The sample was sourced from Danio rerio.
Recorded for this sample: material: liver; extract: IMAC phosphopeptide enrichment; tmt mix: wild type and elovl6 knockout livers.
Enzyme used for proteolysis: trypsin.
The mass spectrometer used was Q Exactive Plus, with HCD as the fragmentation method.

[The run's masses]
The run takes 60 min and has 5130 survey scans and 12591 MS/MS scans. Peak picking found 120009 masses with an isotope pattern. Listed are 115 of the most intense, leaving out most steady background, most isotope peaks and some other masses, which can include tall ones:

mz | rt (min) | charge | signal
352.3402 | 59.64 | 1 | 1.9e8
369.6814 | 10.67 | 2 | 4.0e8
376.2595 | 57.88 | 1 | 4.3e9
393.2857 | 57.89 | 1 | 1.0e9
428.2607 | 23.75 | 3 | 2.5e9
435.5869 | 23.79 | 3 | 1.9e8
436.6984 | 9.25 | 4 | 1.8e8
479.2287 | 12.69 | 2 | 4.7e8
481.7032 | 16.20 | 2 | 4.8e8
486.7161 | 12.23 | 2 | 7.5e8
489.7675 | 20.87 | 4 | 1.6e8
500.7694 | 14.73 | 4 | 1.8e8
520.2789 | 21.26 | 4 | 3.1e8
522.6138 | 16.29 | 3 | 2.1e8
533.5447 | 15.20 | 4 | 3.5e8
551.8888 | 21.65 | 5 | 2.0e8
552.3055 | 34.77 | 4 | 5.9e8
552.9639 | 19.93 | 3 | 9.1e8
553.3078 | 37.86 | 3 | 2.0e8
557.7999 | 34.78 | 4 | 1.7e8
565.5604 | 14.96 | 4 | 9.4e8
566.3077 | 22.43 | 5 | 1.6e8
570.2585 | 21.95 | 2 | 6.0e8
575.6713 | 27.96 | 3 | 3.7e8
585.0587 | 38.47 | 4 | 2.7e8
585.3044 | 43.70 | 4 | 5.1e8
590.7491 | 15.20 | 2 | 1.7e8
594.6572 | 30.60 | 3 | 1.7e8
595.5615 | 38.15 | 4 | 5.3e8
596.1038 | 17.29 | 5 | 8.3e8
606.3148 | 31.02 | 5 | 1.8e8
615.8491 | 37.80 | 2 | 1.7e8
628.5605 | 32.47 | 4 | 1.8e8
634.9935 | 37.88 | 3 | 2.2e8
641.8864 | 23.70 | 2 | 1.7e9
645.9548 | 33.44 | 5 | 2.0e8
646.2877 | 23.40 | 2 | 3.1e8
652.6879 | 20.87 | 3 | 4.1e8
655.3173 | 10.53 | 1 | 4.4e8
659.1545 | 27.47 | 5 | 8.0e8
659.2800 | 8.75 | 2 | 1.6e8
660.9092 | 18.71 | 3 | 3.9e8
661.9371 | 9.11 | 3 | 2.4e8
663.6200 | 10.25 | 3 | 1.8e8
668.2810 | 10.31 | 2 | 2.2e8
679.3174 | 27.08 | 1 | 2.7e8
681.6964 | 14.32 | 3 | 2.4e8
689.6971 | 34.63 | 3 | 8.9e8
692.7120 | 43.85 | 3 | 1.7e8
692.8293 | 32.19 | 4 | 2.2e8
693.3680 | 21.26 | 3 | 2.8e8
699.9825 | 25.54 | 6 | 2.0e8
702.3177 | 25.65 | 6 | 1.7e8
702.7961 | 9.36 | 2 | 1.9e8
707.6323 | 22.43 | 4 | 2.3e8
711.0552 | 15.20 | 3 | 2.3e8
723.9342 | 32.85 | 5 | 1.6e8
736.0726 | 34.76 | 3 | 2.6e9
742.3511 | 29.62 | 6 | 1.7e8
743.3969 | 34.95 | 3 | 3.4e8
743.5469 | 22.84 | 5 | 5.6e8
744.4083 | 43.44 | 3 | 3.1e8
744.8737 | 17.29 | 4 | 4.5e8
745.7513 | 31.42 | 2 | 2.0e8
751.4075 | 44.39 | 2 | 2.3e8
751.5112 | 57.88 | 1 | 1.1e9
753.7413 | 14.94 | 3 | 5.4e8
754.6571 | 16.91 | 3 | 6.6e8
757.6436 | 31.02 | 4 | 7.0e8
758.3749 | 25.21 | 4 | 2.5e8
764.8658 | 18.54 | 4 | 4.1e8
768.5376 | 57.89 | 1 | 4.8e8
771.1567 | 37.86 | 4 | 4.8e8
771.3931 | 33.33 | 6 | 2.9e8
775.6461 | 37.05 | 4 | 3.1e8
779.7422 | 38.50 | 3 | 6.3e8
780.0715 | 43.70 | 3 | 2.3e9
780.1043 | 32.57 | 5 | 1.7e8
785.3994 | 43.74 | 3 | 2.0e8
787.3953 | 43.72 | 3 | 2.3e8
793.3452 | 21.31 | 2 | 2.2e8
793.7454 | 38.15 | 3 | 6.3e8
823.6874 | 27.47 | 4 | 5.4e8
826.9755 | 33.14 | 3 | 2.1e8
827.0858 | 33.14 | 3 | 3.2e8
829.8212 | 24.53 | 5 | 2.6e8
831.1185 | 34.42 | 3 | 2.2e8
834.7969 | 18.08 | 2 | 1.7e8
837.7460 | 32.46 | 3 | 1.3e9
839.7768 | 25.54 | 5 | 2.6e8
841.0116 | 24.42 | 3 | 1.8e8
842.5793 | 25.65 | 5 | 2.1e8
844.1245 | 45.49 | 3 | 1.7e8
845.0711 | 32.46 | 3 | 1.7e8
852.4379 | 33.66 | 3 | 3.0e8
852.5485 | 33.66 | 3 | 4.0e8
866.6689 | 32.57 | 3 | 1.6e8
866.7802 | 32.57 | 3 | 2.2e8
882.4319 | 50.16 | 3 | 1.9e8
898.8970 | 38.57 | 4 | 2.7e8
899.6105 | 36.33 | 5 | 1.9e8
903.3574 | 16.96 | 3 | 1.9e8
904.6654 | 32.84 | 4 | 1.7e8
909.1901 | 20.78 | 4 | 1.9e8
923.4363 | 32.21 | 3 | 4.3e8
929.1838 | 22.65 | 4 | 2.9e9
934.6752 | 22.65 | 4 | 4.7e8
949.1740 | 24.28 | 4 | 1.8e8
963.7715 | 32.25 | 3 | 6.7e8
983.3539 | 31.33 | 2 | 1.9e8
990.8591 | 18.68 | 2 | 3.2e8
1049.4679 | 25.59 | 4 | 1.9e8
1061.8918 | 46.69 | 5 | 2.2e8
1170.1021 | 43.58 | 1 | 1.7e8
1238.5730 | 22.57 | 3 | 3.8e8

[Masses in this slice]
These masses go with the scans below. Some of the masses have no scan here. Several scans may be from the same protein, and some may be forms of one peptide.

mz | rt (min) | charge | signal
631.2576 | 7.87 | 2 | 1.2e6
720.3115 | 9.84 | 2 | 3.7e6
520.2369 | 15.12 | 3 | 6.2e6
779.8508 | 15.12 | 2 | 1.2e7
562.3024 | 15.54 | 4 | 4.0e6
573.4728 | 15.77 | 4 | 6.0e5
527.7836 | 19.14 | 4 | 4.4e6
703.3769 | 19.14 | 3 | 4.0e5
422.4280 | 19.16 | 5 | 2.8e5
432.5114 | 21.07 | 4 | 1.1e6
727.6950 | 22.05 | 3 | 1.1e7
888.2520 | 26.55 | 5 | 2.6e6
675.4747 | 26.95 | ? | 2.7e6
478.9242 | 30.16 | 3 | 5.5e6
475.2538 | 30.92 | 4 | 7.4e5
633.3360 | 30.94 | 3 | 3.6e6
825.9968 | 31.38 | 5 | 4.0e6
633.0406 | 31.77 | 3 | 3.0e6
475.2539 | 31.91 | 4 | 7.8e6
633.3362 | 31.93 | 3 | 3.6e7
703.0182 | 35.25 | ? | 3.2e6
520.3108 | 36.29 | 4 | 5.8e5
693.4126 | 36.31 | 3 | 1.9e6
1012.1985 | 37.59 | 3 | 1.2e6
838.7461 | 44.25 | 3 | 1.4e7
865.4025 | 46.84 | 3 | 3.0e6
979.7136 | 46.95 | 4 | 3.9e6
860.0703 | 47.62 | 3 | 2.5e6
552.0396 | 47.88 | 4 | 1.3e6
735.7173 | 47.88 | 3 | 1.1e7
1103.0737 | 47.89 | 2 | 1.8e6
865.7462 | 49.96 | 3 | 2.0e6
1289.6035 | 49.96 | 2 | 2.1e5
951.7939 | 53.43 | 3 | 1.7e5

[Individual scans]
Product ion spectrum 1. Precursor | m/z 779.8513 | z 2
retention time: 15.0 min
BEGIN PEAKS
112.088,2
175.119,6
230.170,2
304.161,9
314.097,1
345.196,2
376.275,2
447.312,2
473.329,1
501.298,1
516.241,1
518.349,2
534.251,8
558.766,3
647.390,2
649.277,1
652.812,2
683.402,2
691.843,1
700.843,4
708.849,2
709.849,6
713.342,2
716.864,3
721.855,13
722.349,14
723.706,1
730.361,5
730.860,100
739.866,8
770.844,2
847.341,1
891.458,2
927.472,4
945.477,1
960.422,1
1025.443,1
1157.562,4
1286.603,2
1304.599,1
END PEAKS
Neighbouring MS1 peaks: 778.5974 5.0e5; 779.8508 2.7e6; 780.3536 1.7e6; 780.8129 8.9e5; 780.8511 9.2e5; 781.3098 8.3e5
Top candidate: (+229.16)-DRLS(+79.97)EDTEER, 0.99
From: Arginine/serine-rich coiled-coil protein 2 (rsrc2, Q6NWI1)
Fragment annotation:
parent-H3PO4(2+): 730.860
y2: 304.161
y4: 534.251
y1: 175.119
b6-H3PO4: 927.472
b8-H3PO4: 1157.562
y9-H3PO4(2+): 558.766
tag ion: 230.170
parent-H2O(2+): 770.844
immonium R-NH3: 112.088
b9-H3PO4: 1286.603
b1: 345.196
b4-H3PO4: 683.402
b2: 501.298
y7-H3PO4: 847.341
y4-H2O: 516.241
y5: 649.277
b6: 1025.443
y8-H3PO4: 960.422

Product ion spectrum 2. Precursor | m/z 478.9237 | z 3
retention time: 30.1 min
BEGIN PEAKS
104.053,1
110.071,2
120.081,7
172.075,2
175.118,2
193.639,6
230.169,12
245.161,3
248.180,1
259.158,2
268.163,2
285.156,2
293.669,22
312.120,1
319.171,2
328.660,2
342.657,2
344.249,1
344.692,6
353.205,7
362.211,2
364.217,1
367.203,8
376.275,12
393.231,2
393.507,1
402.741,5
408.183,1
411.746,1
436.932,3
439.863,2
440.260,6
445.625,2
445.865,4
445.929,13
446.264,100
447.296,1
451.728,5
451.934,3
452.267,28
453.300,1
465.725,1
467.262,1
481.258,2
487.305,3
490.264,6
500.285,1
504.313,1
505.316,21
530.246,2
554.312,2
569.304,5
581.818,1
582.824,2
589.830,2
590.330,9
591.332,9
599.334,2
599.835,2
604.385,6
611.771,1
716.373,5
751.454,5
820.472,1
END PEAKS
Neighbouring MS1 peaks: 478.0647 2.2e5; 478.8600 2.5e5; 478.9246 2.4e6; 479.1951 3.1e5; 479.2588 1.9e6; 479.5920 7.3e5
Top candidate: (+229.16)-RMS(+79.97)FVEK(+229.16), 0.99
From: Plectin isoform X20 (plecb, A0AC58HIG0)
Fragment annotation:
parent-H3PO4(3+): 446.264
b3-H3PO4(2+): 293.669
y2: 505.316
tag ion: 230.169
y1: 376.275
b4-H3PO4(2+): 367.203
immonium F: 120.081
b1(2+): 193.639
y3: 604.385
y4: 751.454
y2-H2O: 487.305
b2(2+): 259.158
b6-H3PO4(2+): 481.258
b3(2+): 342.657
b6(2+): 530.246
b2-NH3: 500.285
immonium M: 104.053
b5(2+): 465.725
y5-H3PO4: 820.472

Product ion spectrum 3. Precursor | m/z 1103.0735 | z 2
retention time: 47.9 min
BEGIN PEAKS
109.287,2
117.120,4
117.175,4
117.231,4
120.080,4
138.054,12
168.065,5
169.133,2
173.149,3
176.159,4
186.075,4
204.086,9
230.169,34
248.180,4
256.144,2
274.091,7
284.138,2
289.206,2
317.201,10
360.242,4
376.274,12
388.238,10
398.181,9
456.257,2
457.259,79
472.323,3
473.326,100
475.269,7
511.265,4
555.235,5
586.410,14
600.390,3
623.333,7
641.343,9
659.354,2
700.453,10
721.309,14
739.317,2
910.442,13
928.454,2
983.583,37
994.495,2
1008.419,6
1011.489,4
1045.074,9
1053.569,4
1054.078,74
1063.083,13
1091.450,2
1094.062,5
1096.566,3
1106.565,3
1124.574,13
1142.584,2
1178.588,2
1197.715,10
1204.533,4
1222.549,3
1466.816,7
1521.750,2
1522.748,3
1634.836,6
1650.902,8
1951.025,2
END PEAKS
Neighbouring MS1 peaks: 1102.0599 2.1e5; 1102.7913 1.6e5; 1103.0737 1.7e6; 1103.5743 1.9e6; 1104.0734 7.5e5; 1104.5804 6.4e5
Top candidate: (+229.16)-SAS(+79.97)PSPGDTLPWNLPK(+229.16), 0.99
From: Plectin isoform X20 (plecb, A0AC58HIG0)
Fragment annotation:
y2: 473.326
b3-H3PO4: 457.259
parent-H3PO4(2+): 1054.078
y6: 983.583
tag ion: 230.169
b5-H2O: 721.309
y3: 586.410
b8-H3PO4: 910.442
b10-H3PO4: 1124.574
y1: 376.274
y4: 700.453
b2: 388.238
b1: 317.201
y8: 1197.715
b5-H3PO4: 641.343
internal-PWN: 398.181
y13: 1650.902
y11: 1466.816
b14-H3PO4: 1634.836
b8: 1008.419
parent-H2O(2+): 1094.062
b3: 555.235
b10-H2O: 1204.533
b9-H3PO4: 1011.489
internal-LPWN: 511.265
a2: 360.242
b10: 1222.549
b13-H3PO4 iso1: 1522.748
b5: 739.317
a1: 289.206
internal-PW: 284.138
b13-H3PO4: 1521.750
internal-PW-CO: 256.144
b9-H2O: 1091.450

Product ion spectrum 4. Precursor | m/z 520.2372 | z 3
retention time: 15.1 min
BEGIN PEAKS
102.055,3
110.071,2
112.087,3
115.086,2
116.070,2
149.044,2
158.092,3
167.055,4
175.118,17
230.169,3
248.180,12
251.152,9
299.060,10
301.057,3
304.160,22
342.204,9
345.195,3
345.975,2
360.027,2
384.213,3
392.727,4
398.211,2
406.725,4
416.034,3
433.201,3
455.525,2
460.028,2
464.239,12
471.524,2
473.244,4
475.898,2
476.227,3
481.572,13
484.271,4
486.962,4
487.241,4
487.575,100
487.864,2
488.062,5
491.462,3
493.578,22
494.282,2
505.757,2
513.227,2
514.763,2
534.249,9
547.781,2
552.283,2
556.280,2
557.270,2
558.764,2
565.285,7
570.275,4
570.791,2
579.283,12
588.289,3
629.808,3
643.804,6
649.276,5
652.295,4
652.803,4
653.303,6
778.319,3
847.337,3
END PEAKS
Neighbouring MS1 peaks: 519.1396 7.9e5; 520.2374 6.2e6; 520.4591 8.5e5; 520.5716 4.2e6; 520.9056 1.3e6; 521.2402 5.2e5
Same neutral mass as scan 1, in a different charge state and at about the same time. Recurring here: scan 1's b1, y1, y2, y4 and y5.
Top candidate: (+229.16)-DRLS(+79.97)EDTEER, 0.99
From: Arginine/serine-rich coiled-coil protein 2 (rsrc2, Q6NWI1)
Fragment annotation:
parent-H3PO4(3+): 487.575
y2: 304.160
y1: 175.118
b8-H3PO4(2+): 579.283
b6-H3PO4(2+): 464.239
b4-H3PO4(2+): 342.204
y4: 534.249
b2(2+): 251.152
b9-H3PO4(2+): 643.804
y5: 649.276
b5-H3PO4(2+): 406.725
b2-NH3: 484.271
immonium R-NH3: 112.087
y1-NH3: 158.092
immonium E: 102.055
b1: 345.195
y6: 778.319
tag ion: 230.169
y3: 433.201
y7-H3PO4: 847.337
y9-H3PO4(2+): 558.764
b6(2+): 513.227
b7-H3PO4(2+): 514.763

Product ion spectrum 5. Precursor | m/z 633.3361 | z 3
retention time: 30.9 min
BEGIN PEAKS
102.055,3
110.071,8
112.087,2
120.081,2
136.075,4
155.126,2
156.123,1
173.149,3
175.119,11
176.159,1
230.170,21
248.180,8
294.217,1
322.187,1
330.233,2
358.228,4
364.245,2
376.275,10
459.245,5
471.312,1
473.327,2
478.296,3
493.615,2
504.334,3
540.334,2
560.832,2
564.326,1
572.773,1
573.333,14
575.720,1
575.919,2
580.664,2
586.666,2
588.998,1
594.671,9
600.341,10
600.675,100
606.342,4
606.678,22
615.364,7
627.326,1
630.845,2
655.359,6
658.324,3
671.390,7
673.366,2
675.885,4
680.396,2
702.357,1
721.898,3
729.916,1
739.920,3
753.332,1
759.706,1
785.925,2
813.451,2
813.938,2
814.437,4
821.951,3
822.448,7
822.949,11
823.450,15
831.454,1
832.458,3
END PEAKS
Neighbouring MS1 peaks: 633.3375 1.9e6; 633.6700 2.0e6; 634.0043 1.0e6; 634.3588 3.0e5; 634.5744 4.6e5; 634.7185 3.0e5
Top candidate: (+229.16)-QLS(+79.97)DSK(+229.16)LEHFR, 0.98
From: Alpha-mannosidase (man2a1, A0A0R4IVS5)
Fragment annotation:
parent-H3PO4(3+): 600.675
tag ion: 230.170
y7(2+): 573.333
y1: 175.119
immonium H: 110.071
b8-H3PO4(2+): 671.390
b4-H3PO4: 655.359
y3: 459.245
b1: 358.228
b9-H3PO4(2+): 739.920
immonium E: 102.055
y10-H3PO4(2+): 721.898
b10-H3PO4(2+): 813.451
immonium F: 120.081
b3-H3PO4: 540.334
y8(2+): 630.845
a1: 330.233
immonium R-NH3: 112.087
b2: 471.312
y2: 322.187
y7-H2O(2+): 564.326
parent-H2O(3+): 627.326
b4: 753.332

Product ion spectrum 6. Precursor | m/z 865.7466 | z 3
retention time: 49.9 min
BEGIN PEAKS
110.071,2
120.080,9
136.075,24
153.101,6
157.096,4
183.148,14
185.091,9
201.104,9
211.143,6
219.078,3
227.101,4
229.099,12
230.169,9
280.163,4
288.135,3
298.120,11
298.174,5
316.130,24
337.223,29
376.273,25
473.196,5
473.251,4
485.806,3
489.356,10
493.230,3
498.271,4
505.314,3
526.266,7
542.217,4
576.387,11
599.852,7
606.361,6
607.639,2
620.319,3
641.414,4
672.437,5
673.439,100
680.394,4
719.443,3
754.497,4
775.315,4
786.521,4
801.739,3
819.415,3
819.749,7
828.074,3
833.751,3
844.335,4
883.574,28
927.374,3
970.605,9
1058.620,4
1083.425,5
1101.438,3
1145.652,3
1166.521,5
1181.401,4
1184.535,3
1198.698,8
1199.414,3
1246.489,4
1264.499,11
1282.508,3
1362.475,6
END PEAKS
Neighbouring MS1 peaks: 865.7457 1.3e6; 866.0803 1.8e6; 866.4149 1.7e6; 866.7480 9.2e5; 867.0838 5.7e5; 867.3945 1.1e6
Top candidate: (+229.16)-SSS(+79.97)FGS(+79.97)TSSYPM(+15.99)SPIPSIK(+229.16) at M+1, 0.40; (+229.16)-SS(+79.97)SFGS(+79.97)TSSYPM(+15.99)SPIPSIK(+229.16) at M+1, 0.30; (+229.16)-S(+79.97)SSFGS(+79.97)TSSYPM(+15.99)SPIPSIK(+229.16) at M+1, 0.20
Positional isomers that this scan does not fully resolve.
From: Plectin isoform X20 (plecb, A0AC58HIG0)
Fragment annotation for the first candidate:
y4: 673.439
y4(2+): 337.223
y6: 883.574
y1: 376.273
immonium Y: 136.075
internal-PI-CO: 183.148
y3: 576.387
y2: 489.356
tag ion: 230.169
internal-SP: 185.091
immonium F: 120.080
y7: 970.605
internal-PI: 211.143
b10-H2O: 1362.475
internal-SPI: 298.174
b6-H3PO4: 844.335
y5: 786.521
b3-H3PO4: 473.251
internal-SP-CO: 157.096
b5: 775.315
internal-SPI-H2O: 280.163
b4-H3PO4: 620.319
y7(2+): 485.806
b9-H2O: 1199.414
b10-H3PO4: 1282.508

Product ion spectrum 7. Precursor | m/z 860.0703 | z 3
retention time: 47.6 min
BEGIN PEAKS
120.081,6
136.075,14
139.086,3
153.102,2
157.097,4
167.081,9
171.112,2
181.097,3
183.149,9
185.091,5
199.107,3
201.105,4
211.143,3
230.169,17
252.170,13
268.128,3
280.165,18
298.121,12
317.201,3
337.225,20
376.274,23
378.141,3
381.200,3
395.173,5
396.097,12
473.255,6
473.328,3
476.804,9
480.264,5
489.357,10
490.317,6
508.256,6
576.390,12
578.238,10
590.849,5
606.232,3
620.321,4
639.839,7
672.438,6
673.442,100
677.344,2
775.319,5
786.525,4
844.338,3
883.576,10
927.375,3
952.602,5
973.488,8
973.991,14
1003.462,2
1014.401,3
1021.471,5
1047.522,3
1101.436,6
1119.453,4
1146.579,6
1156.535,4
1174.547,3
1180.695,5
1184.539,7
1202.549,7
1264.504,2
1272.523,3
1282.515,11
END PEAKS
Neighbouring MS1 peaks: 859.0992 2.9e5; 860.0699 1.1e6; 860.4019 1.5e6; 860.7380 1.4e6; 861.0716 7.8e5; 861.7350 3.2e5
Top candidate: (+229.16)-SSS(+79.97)FGSTSSYPMS(+79.97)PIPSIK(+229.16), 0.55; (+229.16)-SS(+79.97)SFGSTSSYPMS(+79.97)PIPSIK(+229.16), 0.45
Positional isomers that this scan does not fully resolve.
From: Plectin isoform X20 (plecb, A0AC58HIG0)
Fragment annotation for the first candidate:
y4: 673.442
y1: 376.274
y4(2+): 337.225
tag ion: 230.169
immonium Y: 136.075
y3: 576.390
internal-PMS(+79.97): 396.097
b10-H2O: 1282.515
y2: 489.357
y6: 883.576
internal-PS-H2O: 167.081
internal-PI-CO: 183.149
y7-H3PO4(2+): 476.804
y9(2+): 639.839
b10-H3PO4: 1202.549
immonium F: 120.081
b3-H3PO4: 473.255
y7-H3PO4: 952.602
internal-PS: 185.091
b5: 775.319
y9-H3PO4: 1180.695
y9-H3PO4(2+): 590.849
b4-H3PO4: 620.321
internal-PS-CO: 157.097
b9-H2O: 1119.453
y5: 786.525
internal-PMS(+79.97)PI: 606.232
b6-H2O: 844.338
internal-PI: 211.143
internal-S(+79.97)PI: 378.141
b1: 317.201
b5-H3PO4: 677.344

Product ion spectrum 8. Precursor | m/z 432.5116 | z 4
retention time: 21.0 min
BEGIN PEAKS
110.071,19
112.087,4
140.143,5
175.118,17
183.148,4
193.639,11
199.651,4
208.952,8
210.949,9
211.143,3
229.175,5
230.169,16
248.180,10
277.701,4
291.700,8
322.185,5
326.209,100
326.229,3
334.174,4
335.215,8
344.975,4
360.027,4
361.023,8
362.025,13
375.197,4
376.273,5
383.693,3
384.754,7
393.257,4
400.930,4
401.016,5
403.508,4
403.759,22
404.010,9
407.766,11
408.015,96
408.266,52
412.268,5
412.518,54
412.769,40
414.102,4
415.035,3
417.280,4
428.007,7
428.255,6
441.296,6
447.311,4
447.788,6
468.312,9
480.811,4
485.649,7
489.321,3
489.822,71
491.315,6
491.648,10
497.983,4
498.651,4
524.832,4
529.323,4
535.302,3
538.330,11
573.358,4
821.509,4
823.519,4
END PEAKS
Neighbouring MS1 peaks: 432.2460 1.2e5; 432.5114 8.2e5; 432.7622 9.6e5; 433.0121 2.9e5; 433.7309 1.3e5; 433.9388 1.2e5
Top candidate: (+229.16)-RVPS(+79.97)PIVHK(+229.16)R, 0.99
From: Zinc finger protein 644a (znf644a, A2BIH4)
Fragment annotation:
b4-H3PO4(2+): 326.209
parent-H3PO4(4+): 408.015
y6(2+): 489.822
parent-H3PO4(4+) iso1: 408.266
immonium H: 110.071
y1: 175.118
tag ion: 230.169
b1(2+): 193.639
b2-NH3: 468.312
b3(2+): 291.700
y4(2+): 384.754
parent-H2O(4+): 428.007
y5(2+): 441.296
parent-NH3(4+): 428.255
b7-H3PO4(2+): 480.811
internal-PI-CO: 183.148
immonium R-NH3: 112.087
b4(2+): 375.197
internal-PI: 211.143

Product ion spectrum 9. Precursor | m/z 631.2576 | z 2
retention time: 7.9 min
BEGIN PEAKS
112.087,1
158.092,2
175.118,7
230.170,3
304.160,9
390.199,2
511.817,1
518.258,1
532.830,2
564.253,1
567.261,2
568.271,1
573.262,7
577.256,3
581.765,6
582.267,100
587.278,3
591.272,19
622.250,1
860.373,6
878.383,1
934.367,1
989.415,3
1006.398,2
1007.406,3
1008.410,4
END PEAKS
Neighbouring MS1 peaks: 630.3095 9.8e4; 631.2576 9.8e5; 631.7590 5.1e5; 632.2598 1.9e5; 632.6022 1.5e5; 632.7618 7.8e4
Top candidate: (+229.16)-C(+57.02)QS(+79.97)GSEER, 0.98
From: Arginine/serine-rich coiled-coil protein 2 (rsrc2, Q6NWI1)
Fragment annotation:
parent-H3PO4(2+): 582.267
y2: 304.160
y1: 175.118
b6-H3PO4: 860.373
y5: 577.256
tag ion: 230.170
b3-H3PO4: 587.278
b7-H3PO4: 989.415
b1: 390.199
y1-NH3: 158.092
parent-H2O(2+): 622.250
b2: 518.258
immonium R-NH3: 112.087

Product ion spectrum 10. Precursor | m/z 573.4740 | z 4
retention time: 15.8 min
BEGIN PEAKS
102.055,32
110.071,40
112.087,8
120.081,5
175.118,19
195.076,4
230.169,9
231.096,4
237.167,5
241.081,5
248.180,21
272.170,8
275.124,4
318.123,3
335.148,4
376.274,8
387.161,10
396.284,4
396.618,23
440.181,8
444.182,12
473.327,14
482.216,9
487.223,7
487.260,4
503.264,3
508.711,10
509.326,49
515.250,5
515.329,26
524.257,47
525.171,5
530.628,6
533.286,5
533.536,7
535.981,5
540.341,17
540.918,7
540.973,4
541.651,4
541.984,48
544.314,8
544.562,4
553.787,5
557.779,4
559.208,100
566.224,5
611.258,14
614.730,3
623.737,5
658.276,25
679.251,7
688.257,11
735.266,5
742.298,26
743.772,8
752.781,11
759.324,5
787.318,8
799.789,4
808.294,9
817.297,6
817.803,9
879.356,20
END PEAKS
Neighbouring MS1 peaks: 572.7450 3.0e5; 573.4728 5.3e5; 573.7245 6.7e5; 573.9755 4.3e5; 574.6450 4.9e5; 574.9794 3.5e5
Top candidate: RDDGDVEEEDDHHMEFC(+57.02)R, 0.99
From: Chromodomain helicase DNA-binding protein 4b (chd4b, F1RBT2)
Fragment annotation:
b5: 559.208
immonium H: 110.071
immonium E: 102.055
y5: 742.298
b6: 658.276
y6: 879.356
y1: 175.118
y4: 611.258
b4: 444.182
y11(2+): 752.781
y10(2+): 688.257
y7(2+): 508.711
b3: 387.161
y3: 482.216
y12(2+) iso1: 817.803
y12-H2O(2+): 808.294
b7: 787.318
y11-H2O(2+): 743.772
immonium R-NH3: 112.087
y6(2+): 440.181
y10-H2O(2+): 679.251
y12(2+): 817.297
y9(2+): 623.737
a7: 759.324
y8(2+): 566.224
immonium F: 120.081
y2: 335.148
internal-HH: 275.124
y9-H2O(2+): 614.730
y2-NH3: 318.123

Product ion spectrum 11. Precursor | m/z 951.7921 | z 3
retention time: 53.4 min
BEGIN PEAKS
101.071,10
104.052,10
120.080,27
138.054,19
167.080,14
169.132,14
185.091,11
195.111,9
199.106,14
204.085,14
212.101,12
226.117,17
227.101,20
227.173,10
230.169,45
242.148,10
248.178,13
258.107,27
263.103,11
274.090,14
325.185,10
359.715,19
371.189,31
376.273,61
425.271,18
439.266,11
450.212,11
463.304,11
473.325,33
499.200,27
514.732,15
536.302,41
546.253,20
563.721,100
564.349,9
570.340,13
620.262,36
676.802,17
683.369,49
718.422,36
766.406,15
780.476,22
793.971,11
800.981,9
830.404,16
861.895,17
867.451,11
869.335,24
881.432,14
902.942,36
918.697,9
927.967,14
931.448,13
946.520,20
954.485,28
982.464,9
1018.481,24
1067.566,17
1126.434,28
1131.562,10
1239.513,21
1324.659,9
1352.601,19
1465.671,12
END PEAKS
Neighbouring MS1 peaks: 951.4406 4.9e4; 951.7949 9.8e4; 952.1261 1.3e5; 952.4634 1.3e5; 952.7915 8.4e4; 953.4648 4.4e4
Top candidate: (+229.16)-SC(+57.02)S(+79.97)PQQELLLQELSTM(+15.99)FC(+57.02)K(+229.16), 0.85; (+229.16)-S(+79.97)C(+57.02)SPQQELLLQELSTM(+15.99)FC(+57.02)K(+229.16), 0.10
Positional isomers that this scan does not fully resolve.
From: Arf-GAP with Rho-GAP domain, ANK repeat and PH domain-containing protein 3 isoform X1 (arap3, A0AC58H7L2)
Fragment annotation for the first candidate:
y1: 376.273
y3: 683.369
tag ion: 230.169
y2: 536.302
internal-QEL: 371.189
b7: 1126.434
y6-CH4SO: 954.485
immonium F: 120.080
b5: 869.335
y6: 1018.481
b8: 1239.513
b3-H3PO4: 546.253
b9: 1352.601
y7-CH4SO: 1067.566
y4: 830.404
y4-CH4SO: 766.406
y5: 931.448
b10: 1465.671
y5-CH4SO: 867.451
immonium Q: 101.071
y7: 1131.562
immonium M: 104.052
y9-CH4SO: 1324.659

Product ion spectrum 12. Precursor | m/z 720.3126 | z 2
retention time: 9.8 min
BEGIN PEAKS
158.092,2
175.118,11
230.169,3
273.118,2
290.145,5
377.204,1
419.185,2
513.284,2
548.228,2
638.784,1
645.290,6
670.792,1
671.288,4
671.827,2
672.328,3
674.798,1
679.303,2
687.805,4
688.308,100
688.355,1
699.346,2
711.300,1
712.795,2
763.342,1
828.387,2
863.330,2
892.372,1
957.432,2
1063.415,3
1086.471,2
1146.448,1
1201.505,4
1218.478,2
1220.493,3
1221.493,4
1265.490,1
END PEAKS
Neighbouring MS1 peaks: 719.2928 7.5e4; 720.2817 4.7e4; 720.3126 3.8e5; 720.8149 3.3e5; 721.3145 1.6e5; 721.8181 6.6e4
Top candidate: (+229.16)-M(+15.99)AEGEEEEDR, 0.99
From: Chromodomain helicase DNA-binding protein 4b (chd4b, F1RBT2)
Fragment annotation:
parent-CH4SO(2+): 688.308
y1: 175.118
y2: 290.145
b9-CH4SO: 1201.505
tag ion: 230.169
y9: 1063.415
b8-CH4SO: 1086.471
y4: 548.228
b5-CH4SO: 699.346
b6-CH4SO: 828.387
b7-CH4SO: 957.432
y2-NH3: 273.118
y7: 863.330
y3: 419.185
b3-CH4SO: 513.284
y1-NH3: 158.092
b5: 763.342
b1: 377.204
parent-H2O(2+): 711.300
b9: 1265.490
b6: 892.372

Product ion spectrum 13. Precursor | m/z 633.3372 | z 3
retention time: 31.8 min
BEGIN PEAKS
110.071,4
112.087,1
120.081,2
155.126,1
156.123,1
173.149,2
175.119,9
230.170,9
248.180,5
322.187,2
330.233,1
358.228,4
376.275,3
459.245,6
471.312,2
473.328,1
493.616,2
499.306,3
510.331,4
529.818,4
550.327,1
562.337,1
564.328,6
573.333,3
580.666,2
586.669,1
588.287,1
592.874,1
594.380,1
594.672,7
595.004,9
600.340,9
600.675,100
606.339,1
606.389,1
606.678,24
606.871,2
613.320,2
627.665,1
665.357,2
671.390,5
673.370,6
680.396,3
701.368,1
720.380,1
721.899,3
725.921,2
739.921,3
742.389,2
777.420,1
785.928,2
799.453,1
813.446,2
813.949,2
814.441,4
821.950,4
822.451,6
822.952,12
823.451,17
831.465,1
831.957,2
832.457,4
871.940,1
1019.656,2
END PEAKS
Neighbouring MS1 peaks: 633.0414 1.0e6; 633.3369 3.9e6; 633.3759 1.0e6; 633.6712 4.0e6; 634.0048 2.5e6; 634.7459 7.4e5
Same precursor as scan 5. A modification may sit on another residue here, which would move the fragments between the two sites. The peaks in common include that scan's b1, b2, y1, y2 and y3.
Top candidate: (+229.16)-QLSDS(+79.97)K(+229.16)LEHFR, 0.98
From: Alpha-mannosidase (man2a1, A0A0R4IVS5)
Fragment annotation:
parent-H3PO4(3+): 600.675
y1: 175.119
tag ion: 230.170
b4: 673.370
y7-H3PO4(2+): 564.328
y3: 459.245
b8-H3PO4(2+): 671.390
b1: 358.228
immonium H: 110.071
y6(2+): 529.818
y10-H3PO4(2+): 721.899
b9-H3PO4(2+): 739.921
y7(2+): 613.320
b7-H3PO4(2+): 606.871
b2: 471.312
immonium F: 120.081
b5-H3PO4: 742.389
y9-H3PO4(2+): 665.357
y2: 322.187
b6-H3PO4(2+): 550.327
immonium R-NH3: 112.087
parent-NH3(3+): 627.665
b8(2+): 720.380
y5: 701.368
a1: 330.233
y4: 588.287

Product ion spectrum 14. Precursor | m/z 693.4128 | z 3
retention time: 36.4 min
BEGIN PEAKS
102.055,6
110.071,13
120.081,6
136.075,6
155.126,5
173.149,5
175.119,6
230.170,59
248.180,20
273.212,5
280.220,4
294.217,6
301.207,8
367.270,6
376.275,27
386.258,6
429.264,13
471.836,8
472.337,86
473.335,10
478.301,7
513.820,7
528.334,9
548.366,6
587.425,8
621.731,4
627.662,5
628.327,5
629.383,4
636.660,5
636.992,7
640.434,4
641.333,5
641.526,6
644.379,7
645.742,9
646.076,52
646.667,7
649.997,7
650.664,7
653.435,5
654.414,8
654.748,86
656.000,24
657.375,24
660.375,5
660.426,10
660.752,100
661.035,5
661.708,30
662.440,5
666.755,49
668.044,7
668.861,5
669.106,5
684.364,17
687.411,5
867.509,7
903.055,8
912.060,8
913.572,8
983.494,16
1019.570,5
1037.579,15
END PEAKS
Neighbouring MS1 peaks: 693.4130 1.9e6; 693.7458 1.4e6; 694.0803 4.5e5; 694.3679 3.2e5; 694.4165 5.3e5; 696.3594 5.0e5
Top candidate: (+229.16)-AQVEPLTS(+79.97)PLK(+229.16)K(+229.16), 0.85; (+229.16)-AQVEPLT(+79.97)SPLK(+229.16)K(+229.16), 0.15
Positional isomers that this scan does not fully resolve.
From: Plectin isoform X20 (plecb, A0AC58HIG0)
Fragment annotation for the first candidate:
parent-H3PO4(3+): 660.752
y4(2+): 472.337
tag ion: 230.170
y1: 376.275
b4: 657.375
b8-H3PO4: 1037.579
b2: 429.264
b3: 528.334
b1: 301.207
b6: 867.509
immonium E: 102.055
y2(2+): 367.270
a1: 273.212
parent-H2O(3+): 687.411
y8-H3PO4(2+): 662.440
a4: 629.383

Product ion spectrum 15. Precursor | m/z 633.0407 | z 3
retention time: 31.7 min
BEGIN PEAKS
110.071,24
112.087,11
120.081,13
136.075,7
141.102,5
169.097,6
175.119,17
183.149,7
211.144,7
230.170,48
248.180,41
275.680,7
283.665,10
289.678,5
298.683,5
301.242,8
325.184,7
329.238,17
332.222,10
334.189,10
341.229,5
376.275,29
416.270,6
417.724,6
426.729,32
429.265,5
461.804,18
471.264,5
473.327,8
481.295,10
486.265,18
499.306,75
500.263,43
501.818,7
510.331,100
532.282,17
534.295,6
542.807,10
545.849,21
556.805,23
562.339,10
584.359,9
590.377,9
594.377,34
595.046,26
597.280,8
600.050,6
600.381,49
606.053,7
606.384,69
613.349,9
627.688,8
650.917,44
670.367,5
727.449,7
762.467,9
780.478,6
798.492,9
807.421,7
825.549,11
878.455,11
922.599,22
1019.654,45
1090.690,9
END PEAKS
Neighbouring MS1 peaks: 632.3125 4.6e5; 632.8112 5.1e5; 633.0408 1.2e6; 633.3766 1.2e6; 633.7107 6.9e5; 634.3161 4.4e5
Top candidate: (+229.16)-VST(+79.97)PLAPPPK(+229.16)PVR, 0.98
From: RalBP1-associated Eps domain-containing protein 1 isoform X1 (reps1, A0A8M2B7S1)
Fragment annotation:
y7(2+): 510.331
b3-H3PO4: 499.306
parent-H3PO4(3+): 600.381
tag ion: 230.170
y7: 1019.654
y10(2+): 650.917
y6: 922.599
y8(2+): 545.849
y6(2+): 461.804
y1: 175.119
b1: 329.238
immonium R-NH3: 112.087
y5: 825.549
b6: 878.455
y8: 1090.690
a1: 301.242
b3: 597.280
b5: 807.421
y7-NH3(2+): 501.818
internal-PL: 211.144
internal-PL-CO: 183.149
internal-AP: 169.097
b2: 416.270
b6-H3PO4: 780.478
internal-AP-CO: 141.102

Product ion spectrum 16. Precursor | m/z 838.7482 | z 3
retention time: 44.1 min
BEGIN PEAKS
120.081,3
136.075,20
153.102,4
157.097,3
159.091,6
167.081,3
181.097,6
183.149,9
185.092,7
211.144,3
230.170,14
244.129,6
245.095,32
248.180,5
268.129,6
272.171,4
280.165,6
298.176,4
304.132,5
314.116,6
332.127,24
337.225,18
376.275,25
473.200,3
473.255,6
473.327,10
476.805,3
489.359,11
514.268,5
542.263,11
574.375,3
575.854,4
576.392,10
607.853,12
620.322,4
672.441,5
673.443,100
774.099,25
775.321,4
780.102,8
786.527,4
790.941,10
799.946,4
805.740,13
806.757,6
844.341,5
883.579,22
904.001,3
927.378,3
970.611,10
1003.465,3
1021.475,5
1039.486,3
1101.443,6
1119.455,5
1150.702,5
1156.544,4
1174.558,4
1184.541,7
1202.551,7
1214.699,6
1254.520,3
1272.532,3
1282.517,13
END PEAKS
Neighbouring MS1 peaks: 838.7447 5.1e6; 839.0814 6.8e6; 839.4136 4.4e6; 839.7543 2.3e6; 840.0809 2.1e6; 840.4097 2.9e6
Top candidate: (+229.16)-SSS(+79.97)FGSTSSYPM(+15.99)SPIPSIK(+229.16), 0.50; (+229.16)-SS(+79.97)SFGSTSSYPM(+15.99)SPIPSIK(+229.16), 0.30; (+229.16)-S(+79.97)SSFGSTSSYPM(+15.99)SPIPSIK(+229.16), 0.15
Positional isomers that this scan does not fully resolve.
From: Plectin isoform X20 (plecb, A0AC58HIG0)
Fragment annotation for the first candidate:
y4: 673.443
internal-PM(+15.99): 245.095
y1: 376.275
internal-PM(+15.99)S: 332.127
y6: 883.579
immonium Y: 136.075
y4(2+): 337.225
tag ion: 230.170
b10-H2O: 1282.517
y9(2+): 607.853
y2: 489.359
internal-PM(+15.99)SPI: 542.263
y7: 970.611
y3: 576.392
internal-PI-CO: 183.149
internal-SP: 185.092
b10-H3PO4: 1202.551
internal-PM(+15.99)S-H2O: 314.116
b3-H3PO4: 473.255
y9: 1214.699
internal-SPI-H2O: 280.165
b9-H2O: 1119.455
y9-CH4SO: 1150.702
b6-H2O: 844.341
internal-SPI: 298.176
b4-H3PO4: 620.322
y5: 786.527
b5: 775.321
y9-CH4SO(2+): 575.854
b9-H3PO4: 1039.486
immonium F: 120.081
internal-PI: 211.144
y7-H2O(2+): 476.805
internal-SP-H2O: 167.081
internal-SP-CO: 157.097

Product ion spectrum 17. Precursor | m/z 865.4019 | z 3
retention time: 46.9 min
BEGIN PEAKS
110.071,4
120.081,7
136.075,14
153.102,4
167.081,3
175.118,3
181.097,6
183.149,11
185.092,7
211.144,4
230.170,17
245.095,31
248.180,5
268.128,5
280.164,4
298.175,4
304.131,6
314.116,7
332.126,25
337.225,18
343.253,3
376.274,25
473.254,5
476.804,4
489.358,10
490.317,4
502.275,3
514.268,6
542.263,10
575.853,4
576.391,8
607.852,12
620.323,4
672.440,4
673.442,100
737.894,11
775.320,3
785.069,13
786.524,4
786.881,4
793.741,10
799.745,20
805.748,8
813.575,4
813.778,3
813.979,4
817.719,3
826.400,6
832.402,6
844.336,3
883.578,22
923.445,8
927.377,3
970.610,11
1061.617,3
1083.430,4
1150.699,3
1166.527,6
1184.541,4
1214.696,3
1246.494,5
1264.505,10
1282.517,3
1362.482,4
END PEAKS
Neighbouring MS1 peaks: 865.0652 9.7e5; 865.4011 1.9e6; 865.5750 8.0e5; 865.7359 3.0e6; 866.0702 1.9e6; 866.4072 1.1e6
Top candidate: (+229.16)-SSS(+79.97)FGS(+79.97)TSSYPM(+15.99)SPIPSIK(+229.16), 0.30; (+229.16)-SS(+79.97)SFGS(+79.97)TSSYPM(+15.99)SPIPSIK(+229.16), 0.20; (+229.16)-S(+79.97)SSFGS(+79.97)TSSYPM(+15.99)SPIPSIK(+229.16), 0.10; (+229.16)-SSS(+79.97)FGSTS(+79.97)SYPM(+15.99)SPIPSIK(+229.16), 0.10
Positional isomers that this scan does not fully resolve.
From: Plectin isoform X20 (plecb, A0AC58HIG0), if the peptide is right
Fragment annotation for the first candidate:
y4: 673.442
internal-PM(+15.99): 245.095
internal-PM(+15.99)S: 332.126
y1: 376.274
y6: 883.578
y4(2+): 337.225
tag ion: 230.170
immonium Y: 136.075
y9(2+): 607.852
y7: 970.610
internal-PI-CO: 183.149
internal-PM(+15.99)SPI: 542.263
y2: 489.358
y3: 576.391
internal-SP: 185.092
immonium F: 120.081
internal-PM(+15.99)S-H2O: 314.116
b3-H3PO4: 473.254
b4-H3PO4: 620.323
internal-SPI-H2O: 280.164
internal-PI: 211.144
b10-H2O: 1362.482
y9-CH4SO(2+): 575.853
y7-H2O(2+): 476.804
internal-SPI: 298.175
y5: 786.524
y9: 1214.696
internal-SP-H2O: 167.081
b5: 775.320
y9-CH4SO: 1150.699
b6-H3PO4: 844.336
b10-H3PO4: 1282.517

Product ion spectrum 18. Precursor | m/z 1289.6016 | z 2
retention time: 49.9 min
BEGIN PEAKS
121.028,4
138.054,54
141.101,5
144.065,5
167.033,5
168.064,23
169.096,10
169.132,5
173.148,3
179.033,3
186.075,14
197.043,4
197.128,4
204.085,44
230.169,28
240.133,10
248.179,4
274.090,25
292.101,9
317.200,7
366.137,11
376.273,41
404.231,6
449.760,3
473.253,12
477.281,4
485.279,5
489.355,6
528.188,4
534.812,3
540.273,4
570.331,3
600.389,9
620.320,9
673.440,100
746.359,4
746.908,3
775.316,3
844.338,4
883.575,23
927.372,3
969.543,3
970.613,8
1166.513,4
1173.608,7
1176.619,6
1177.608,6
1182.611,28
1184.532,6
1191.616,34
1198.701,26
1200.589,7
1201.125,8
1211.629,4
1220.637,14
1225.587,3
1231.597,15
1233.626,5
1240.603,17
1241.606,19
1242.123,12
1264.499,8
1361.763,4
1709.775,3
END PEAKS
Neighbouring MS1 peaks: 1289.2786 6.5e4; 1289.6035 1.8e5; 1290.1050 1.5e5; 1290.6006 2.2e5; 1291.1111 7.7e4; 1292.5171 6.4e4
Top candidate: (+229.16)-SSS(+79.97)FGS(+79.97)TSSYPMSPIPSIK(+229.16), 0.60; (+229.16)-SSS(+79.97)FGSTSS(+79.97)YPMSPIPSIK(+229.16), 0.15; (+229.16)-SSS(+79.97)FGSTS(+79.97)SYPMSPIPSIK(+229.16), 0.15; (+229.16)-SSS(+79.97)FGST(+79.97)SSYPMSPIPSIK(+229.16), 0.05
Positional isomers that this scan does not fully resolve.
From: Plectin isoform X20 (plecb, A0AC58HIG0)
Fragment annotation for the first candidate:
y4: 673.440
y1: 376.273
tag ion: 230.169
y9: 1198.701
y6: 883.575
parent-H3PO4(2+): 1240.603
b3-H3PO4: 473.253
b4-H3PO4: 620.320
y7: 970.613
b1: 317.200
y2: 489.355
b2: 404.231
y10: 1361.763
b6-H3PO4: 844.338
b5: 775.316

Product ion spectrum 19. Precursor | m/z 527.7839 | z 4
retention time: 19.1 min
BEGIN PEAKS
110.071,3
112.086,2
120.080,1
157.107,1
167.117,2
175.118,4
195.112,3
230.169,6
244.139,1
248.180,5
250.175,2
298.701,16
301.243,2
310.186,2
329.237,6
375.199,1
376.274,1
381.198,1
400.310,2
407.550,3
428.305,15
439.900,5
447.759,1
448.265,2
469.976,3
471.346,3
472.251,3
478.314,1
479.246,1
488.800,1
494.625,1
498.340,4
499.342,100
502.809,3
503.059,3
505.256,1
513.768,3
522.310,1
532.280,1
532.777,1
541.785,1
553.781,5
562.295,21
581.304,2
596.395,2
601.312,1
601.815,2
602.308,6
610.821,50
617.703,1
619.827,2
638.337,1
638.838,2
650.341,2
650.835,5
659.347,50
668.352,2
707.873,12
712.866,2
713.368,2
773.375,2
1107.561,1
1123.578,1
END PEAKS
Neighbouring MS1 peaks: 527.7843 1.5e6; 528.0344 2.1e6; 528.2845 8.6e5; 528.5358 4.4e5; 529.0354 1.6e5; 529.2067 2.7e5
Top candidate: (+229.16)-VVAPPPPPPRPHASHS(+79.97)R, 0.90; (+229.16)-VVAPPPPPPRPHAS(+79.97)HSR, 0.05
Positional isomers that this scan does not fully resolve.
From: RalBP1-associated Eps domain-containing protein 1 isoform X1 (reps1, A0A8M2B7S1)
Fragment annotation for the first candidate:
b3: 499.342
y11-H3PO4(2+): 610.821
y12-H3PO4(2+): 659.347
y10-H3PO4(2+): 562.295
b2: 428.305
y13-H3PO4(2+): 707.873
b1: 329.237
tag ion: 230.169
y1: 175.118
y9-H3PO4(2+): 513.768
immonium H: 110.071
internal-PP: 195.112
a3: 471.346
b4: 596.395
y7-H3PO4: 773.375
a1: 301.243
internal-PP-CO: 167.117
internal-PPPR: 448.265
immonium R-NH3: 112.086
a2: 400.310
y2-H3PO4: 244.139
y1-H2O: 157.107
y3-H3PO4: 381.198
y10-H3PO4: 1123.578

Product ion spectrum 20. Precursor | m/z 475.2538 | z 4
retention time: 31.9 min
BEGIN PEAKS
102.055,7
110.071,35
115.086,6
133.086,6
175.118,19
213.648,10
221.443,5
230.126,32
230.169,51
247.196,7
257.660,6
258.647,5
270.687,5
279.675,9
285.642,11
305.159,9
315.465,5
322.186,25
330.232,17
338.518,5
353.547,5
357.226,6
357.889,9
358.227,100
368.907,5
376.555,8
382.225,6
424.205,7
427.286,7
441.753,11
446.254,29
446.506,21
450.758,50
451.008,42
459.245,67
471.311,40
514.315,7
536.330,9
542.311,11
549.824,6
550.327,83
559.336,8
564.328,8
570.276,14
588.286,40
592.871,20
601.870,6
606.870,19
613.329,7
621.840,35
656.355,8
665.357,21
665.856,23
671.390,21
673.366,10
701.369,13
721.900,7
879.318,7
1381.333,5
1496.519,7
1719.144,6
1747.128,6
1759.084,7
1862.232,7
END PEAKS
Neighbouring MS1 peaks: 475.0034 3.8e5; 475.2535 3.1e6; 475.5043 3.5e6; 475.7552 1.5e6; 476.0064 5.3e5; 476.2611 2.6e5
The same neutral mass as scan 5, in a different charge state. A modification may sit on another residue here, which would move the fragments between the two sites. Recurring here: that scan's b1, b2, y1, y2 and y3.
Top candidate: (+229.16)-QLSDS(+79.97)K(+229.16)LEHFR, 0.99
From: Alpha-mannosidase (man2a1, A0A0R4IVS5)
Fragment annotation:
b1: 358.227
b6-H3PO4(2+): 550.327
y3: 459.245
tag ion: 230.169
parent-H3PO4(4+): 450.758
parent-H3PO4(4+) iso1: 451.008
b2: 471.311
y4: 588.286
immonium H: 110.071
y8-H3PO4(2+): 621.840
y3(2+): 230.126
y2: 322.186
y9-H3PO4(2+) iso1: 665.856
y9-H3PO4(2+): 665.357
b8-H3PO4(2+): 671.390
y1: 175.118
b7-H3PO4(2+): 606.870
a1: 330.232
y4-H2O: 570.276
y5: 701.369
y4-H2O(2+): 285.642
b4: 673.366
y2-NH3: 305.159
y7-H3PO4(2+): 564.328
immonium E: 102.055
y10-H3PO4(2+): 721.900
y6(3+): 353.547

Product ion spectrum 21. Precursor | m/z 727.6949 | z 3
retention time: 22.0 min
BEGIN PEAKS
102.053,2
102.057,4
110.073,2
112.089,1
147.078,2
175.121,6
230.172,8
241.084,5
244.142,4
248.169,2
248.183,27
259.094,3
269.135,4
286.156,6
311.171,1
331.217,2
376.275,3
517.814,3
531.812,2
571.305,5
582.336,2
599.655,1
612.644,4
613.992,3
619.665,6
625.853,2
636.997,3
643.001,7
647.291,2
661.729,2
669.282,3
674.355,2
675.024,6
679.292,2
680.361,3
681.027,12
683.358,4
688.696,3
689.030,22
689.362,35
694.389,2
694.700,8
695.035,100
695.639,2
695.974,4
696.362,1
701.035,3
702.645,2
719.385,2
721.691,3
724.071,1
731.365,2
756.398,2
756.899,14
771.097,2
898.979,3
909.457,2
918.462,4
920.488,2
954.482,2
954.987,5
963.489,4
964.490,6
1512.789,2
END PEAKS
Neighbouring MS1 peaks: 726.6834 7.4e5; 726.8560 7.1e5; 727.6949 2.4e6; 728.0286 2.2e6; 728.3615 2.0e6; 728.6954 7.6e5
Top candidate: not identified

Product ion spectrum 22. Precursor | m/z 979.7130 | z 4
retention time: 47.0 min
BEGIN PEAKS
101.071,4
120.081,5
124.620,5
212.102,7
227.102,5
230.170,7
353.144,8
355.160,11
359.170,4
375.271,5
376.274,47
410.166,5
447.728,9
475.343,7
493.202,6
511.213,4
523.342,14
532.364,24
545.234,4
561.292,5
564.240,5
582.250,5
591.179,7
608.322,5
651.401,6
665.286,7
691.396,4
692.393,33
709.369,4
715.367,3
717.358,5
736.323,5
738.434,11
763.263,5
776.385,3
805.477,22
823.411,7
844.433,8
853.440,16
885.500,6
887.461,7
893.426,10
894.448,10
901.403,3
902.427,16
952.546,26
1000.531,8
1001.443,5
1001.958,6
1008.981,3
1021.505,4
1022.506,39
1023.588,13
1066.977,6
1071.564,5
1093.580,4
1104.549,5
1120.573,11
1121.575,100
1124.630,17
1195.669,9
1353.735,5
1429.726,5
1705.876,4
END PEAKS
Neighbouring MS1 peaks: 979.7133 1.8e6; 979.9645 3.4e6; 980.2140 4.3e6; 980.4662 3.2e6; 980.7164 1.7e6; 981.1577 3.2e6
Top candidate: (+229.16)-SVEGDGLPAHTSTS(+79.97)PQQMPEQPNFADFSQFK(+229.16), 0.65; (+229.16)-SVEGDGLPAHTS(+79.97)TSPQQMPEQPNFADFSQFK(+229.16), 0.15; (+229.16)-SVEGDGLPAHT(+79.97)STSPQQMPEQPNFADFSQFK(+229.16), 0.05; (+229.16)-SVEGDGLPAHTST(+79.97)SPQQMPEQPNFADFSQFK(+229.16), 0.05
Positional isomers that this scan does not fully resolve.
From: RalBP1-associated Eps domain-containing protein 1 isoform X1 (reps1, A0A8M2B7S1)
Fragment annotation for the first candidate:
y1: 376.274
y2: 523.342
y4: 738.434
y6: 1000.531
b7: 887.461
tag ion: 230.170
y3: 651.401
y5: 885.500
b18(2+): 1066.977
b5: 717.358
y10: 1429.726
immonium F: 120.081
y7: 1071.564
immonium Q: 101.071
y10(2+): 715.367

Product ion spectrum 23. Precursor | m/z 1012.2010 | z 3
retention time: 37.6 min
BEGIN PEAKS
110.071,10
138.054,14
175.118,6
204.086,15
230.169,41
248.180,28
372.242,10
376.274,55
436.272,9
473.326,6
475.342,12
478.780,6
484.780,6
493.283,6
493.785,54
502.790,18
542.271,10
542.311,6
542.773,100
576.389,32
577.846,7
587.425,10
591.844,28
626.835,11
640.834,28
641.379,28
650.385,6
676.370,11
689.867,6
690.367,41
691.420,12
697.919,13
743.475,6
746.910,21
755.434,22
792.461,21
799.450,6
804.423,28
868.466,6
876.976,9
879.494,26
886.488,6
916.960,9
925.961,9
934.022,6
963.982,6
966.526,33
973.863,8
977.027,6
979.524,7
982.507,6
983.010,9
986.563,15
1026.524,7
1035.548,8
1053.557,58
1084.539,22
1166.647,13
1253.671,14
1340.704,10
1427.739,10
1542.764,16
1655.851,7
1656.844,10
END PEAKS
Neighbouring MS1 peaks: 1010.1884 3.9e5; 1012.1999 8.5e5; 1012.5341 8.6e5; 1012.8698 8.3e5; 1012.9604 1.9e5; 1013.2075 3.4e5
Top candidate: (+229.16)-K(+229.16)SS(+79.97)QDPVVIDSSSLSSSTDTVK(+229.16), 0.65; (+229.16)-K(+229.16)S(+79.97)SQDPVVIDSSSLSSSTDTVK(+229.16), 0.35
Positional isomers that this scan does not fully resolve.
From: Arf-GAP with Rho-GAP domain, ANK repeat and PH domain-containing protein 3 isoform X1 (arap3, A0AC58H7L2)
Fragment annotation for the first candidate:
b5(2+): 542.773
y8: 1053.557
y1: 376.274
b5-H3PO4(2+): 493.785
tag ion: 230.169
b8(2+): 690.367
y7: 966.526
y3: 576.389
b7(2+): 640.834
b8-H3PO4(2+): 641.379
b10(2+): 804.423
b7-H3PO4(2+): 591.844
y6: 879.494
b10-H3PO4(2+): 755.434
b5: 1084.539
b9(2+): 746.910
y5: 792.461
y13: 1542.764
b5-H3PO4: 986.563
y10: 1253.671
b9-H3PO4(2+): 697.919
y9: 1166.647
y2: 475.342
y4: 691.420
y12: 1427.739
b1: 587.425
y14 iso1: 1656.844
b3-H3PO4(2+): 372.242
y11: 1340.704
b13-H2O(2+): 925.961
b4-H3PO4(2+): 436.272
b14-H2O(2+) iso1: 983.010
y8-H2O: 1035.548
y14: 1655.851
b14-H2O(2+): 982.507
b6-H3PO4(2+): 542.311
b3-H3PO4: 743.475

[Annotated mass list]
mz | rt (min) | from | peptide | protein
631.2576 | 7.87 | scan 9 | (+229.16)-C(+57.02)QS(+79.97)GSEER | rsrc2
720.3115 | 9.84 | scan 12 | (+229.16)-M(+15.99)AEGEEEEDR | chd4b
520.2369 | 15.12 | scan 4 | (+229.16)-DRLS(+79.97)EDTEER | rsrc2
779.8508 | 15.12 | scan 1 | (+229.16)-DRLS(+79.97)EDTEER | rsrc2
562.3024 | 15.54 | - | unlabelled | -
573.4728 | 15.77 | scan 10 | RDDGDVEEEDDHHMEFC(+57.02)R | chd4b
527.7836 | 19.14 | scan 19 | (+229.16)-VVAPPPPPPRPHASHS(+79.97)R (site uncertain) | reps1
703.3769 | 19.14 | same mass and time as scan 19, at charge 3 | (+229.16)-VVAPPPPPPRPHASHS(+79.97)R (site uncertain) | reps1
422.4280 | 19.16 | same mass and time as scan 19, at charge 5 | (+229.16)-VVAPPPPPPRPHASHS(+79.97)R (site uncertain) | reps1
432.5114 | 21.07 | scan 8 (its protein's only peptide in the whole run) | (+229.16)-RVPS(+79.97)PIVHK(+229.16)R | znf644a (rests on one peptide)
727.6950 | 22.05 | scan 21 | unlabelled | -
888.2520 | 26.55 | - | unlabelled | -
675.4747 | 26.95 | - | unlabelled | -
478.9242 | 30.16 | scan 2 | (+229.16)-RMS(+79.97)FVEK(+229.16) | plecb
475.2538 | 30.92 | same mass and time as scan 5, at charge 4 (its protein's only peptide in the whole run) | (+229.16)-QLS(+79.97)DSK(+229.16)LEHFR | man2a1 (rests on one peptide)
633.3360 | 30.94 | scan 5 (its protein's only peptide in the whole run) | (+229.16)-QLS(+79.97)DSK(+229.16)LEHFR | man2a1 (rests on one peptide)
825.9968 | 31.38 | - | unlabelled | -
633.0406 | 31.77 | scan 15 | (+229.16)-VST(+79.97)PLAPPPK(+229.16)PVR | reps1
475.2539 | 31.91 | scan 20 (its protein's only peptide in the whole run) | (+229.16)-QLSDS(+79.97)K(+229.16)LEHFR | man2a1 (rests on one peptide)
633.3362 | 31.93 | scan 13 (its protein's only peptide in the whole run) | (+229.16)-QLSDS(+79.97)K(+229.16)LEHFR | man2a1 (rests on one peptide)
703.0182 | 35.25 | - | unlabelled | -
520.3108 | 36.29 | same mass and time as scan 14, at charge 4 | (+229.16)-AQVEPLTS(+79.97)PLK(+229.16)K(+229.16) (site uncertain) | plecb
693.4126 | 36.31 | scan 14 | (+229.16)-AQVEPLTS(+79.97)PLK(+229.16)K(+229.16) (site uncertain) | plecb
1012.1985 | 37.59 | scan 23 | (+229.16)-K(+229.16)SS(+79.97)QDPVVIDSSSLSSSTDTVK(+229.16) (site uncertain) | arap3
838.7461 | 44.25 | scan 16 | (+229.16)-SSS(+79.97)FGSTSSYPM(+15.99)SPIPSIK(+229.16) (site uncertain) | plecb
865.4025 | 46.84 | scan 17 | (+229.16)-SSS(+79.97)FGS(+79.97)TSSYPM(+15.99)SPIPSIK(+229.16) (only a guess) | plecb, if the peptide is right
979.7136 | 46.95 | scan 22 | (+229.16)-SVEGDGLPAHTSTS(+79.97)PQQMPEQPNFADFSQFK(+229.16) (site uncertain) | reps1
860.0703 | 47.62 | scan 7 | (+229.16)-SSS(+79.97)FGSTSSYPMS(+79.97)PIPSIK(+229.16) (site uncertain) | plecb
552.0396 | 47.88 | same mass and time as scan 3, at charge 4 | (+229.16)-SAS(+79.97)PSPGDTLPWNLPK(+229.16) | plecb
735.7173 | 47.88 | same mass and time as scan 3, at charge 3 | (+229.16)-SAS(+79.97)PSPGDTLPWNLPK(+229.16) | plecb
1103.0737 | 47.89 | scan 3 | (+229.16)-SAS(+79.97)PSPGDTLPWNLPK(+229.16) | plecb
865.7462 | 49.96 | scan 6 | (+229.16)-SSS(+79.97)FGS(+79.97)TSSYPM(+15.99)SPIPSIK(+229.16) at M+1 (site uncertain) | plecb
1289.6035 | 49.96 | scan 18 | (+229.16)-SSS(+79.97)FGS(+79.97)TSSYPMSPIPSIK(+229.16) (site uncertain) | plecb
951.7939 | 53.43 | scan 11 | (+229.16)-SC(+57.02)S(+79.97)PQQELLLQELSTM(+15.99)FC(+57.02)K(+229.16) (site uncertain) | arap3

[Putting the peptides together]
- Scans 1, 4 and 9: 2 peptides of Arginine/serine-rich coiled-coil protein 2 (rsrc2, Q6NWI1). These scans cover residues 71-78 and 87-96 of its 407 residues.
- Scans 2, 3, 6, 7, 14, 16 and 18: 4 peptides of Plectin isoform X20 (plecb, A0AC58HIG0). These scans cover residues 23-38, 1331-1342, 1622-1628 and 4257-4275 of its 4542 residues. Scan 17 may belong here too.
- Scans 10 and 12: 2 peptides of Chromodomain helicase DNA-binding protein 4b (chd4b, F1RBT2). These scans cover residues 68-77 and 444-461 of its 1953 residues.
- Scans 11 and 23: 2 peptides of Arf-GAP with Rho-GAP domain, ANK repeat and PH domain-containing protein 3 isoform X1 (arap3, A0AC58H7L2). These scans cover residues 167-188 and 1668-1686 of its 1697 residues.
- Scans 15, 19 and 22: 3 peptides of RalBP1-associated Eps domain-containing protein 1 isoform X1 (reps1, A0A8M2B7S1). These scans cover residues 542-558, 605-635 and 687-699 of its 791 residues.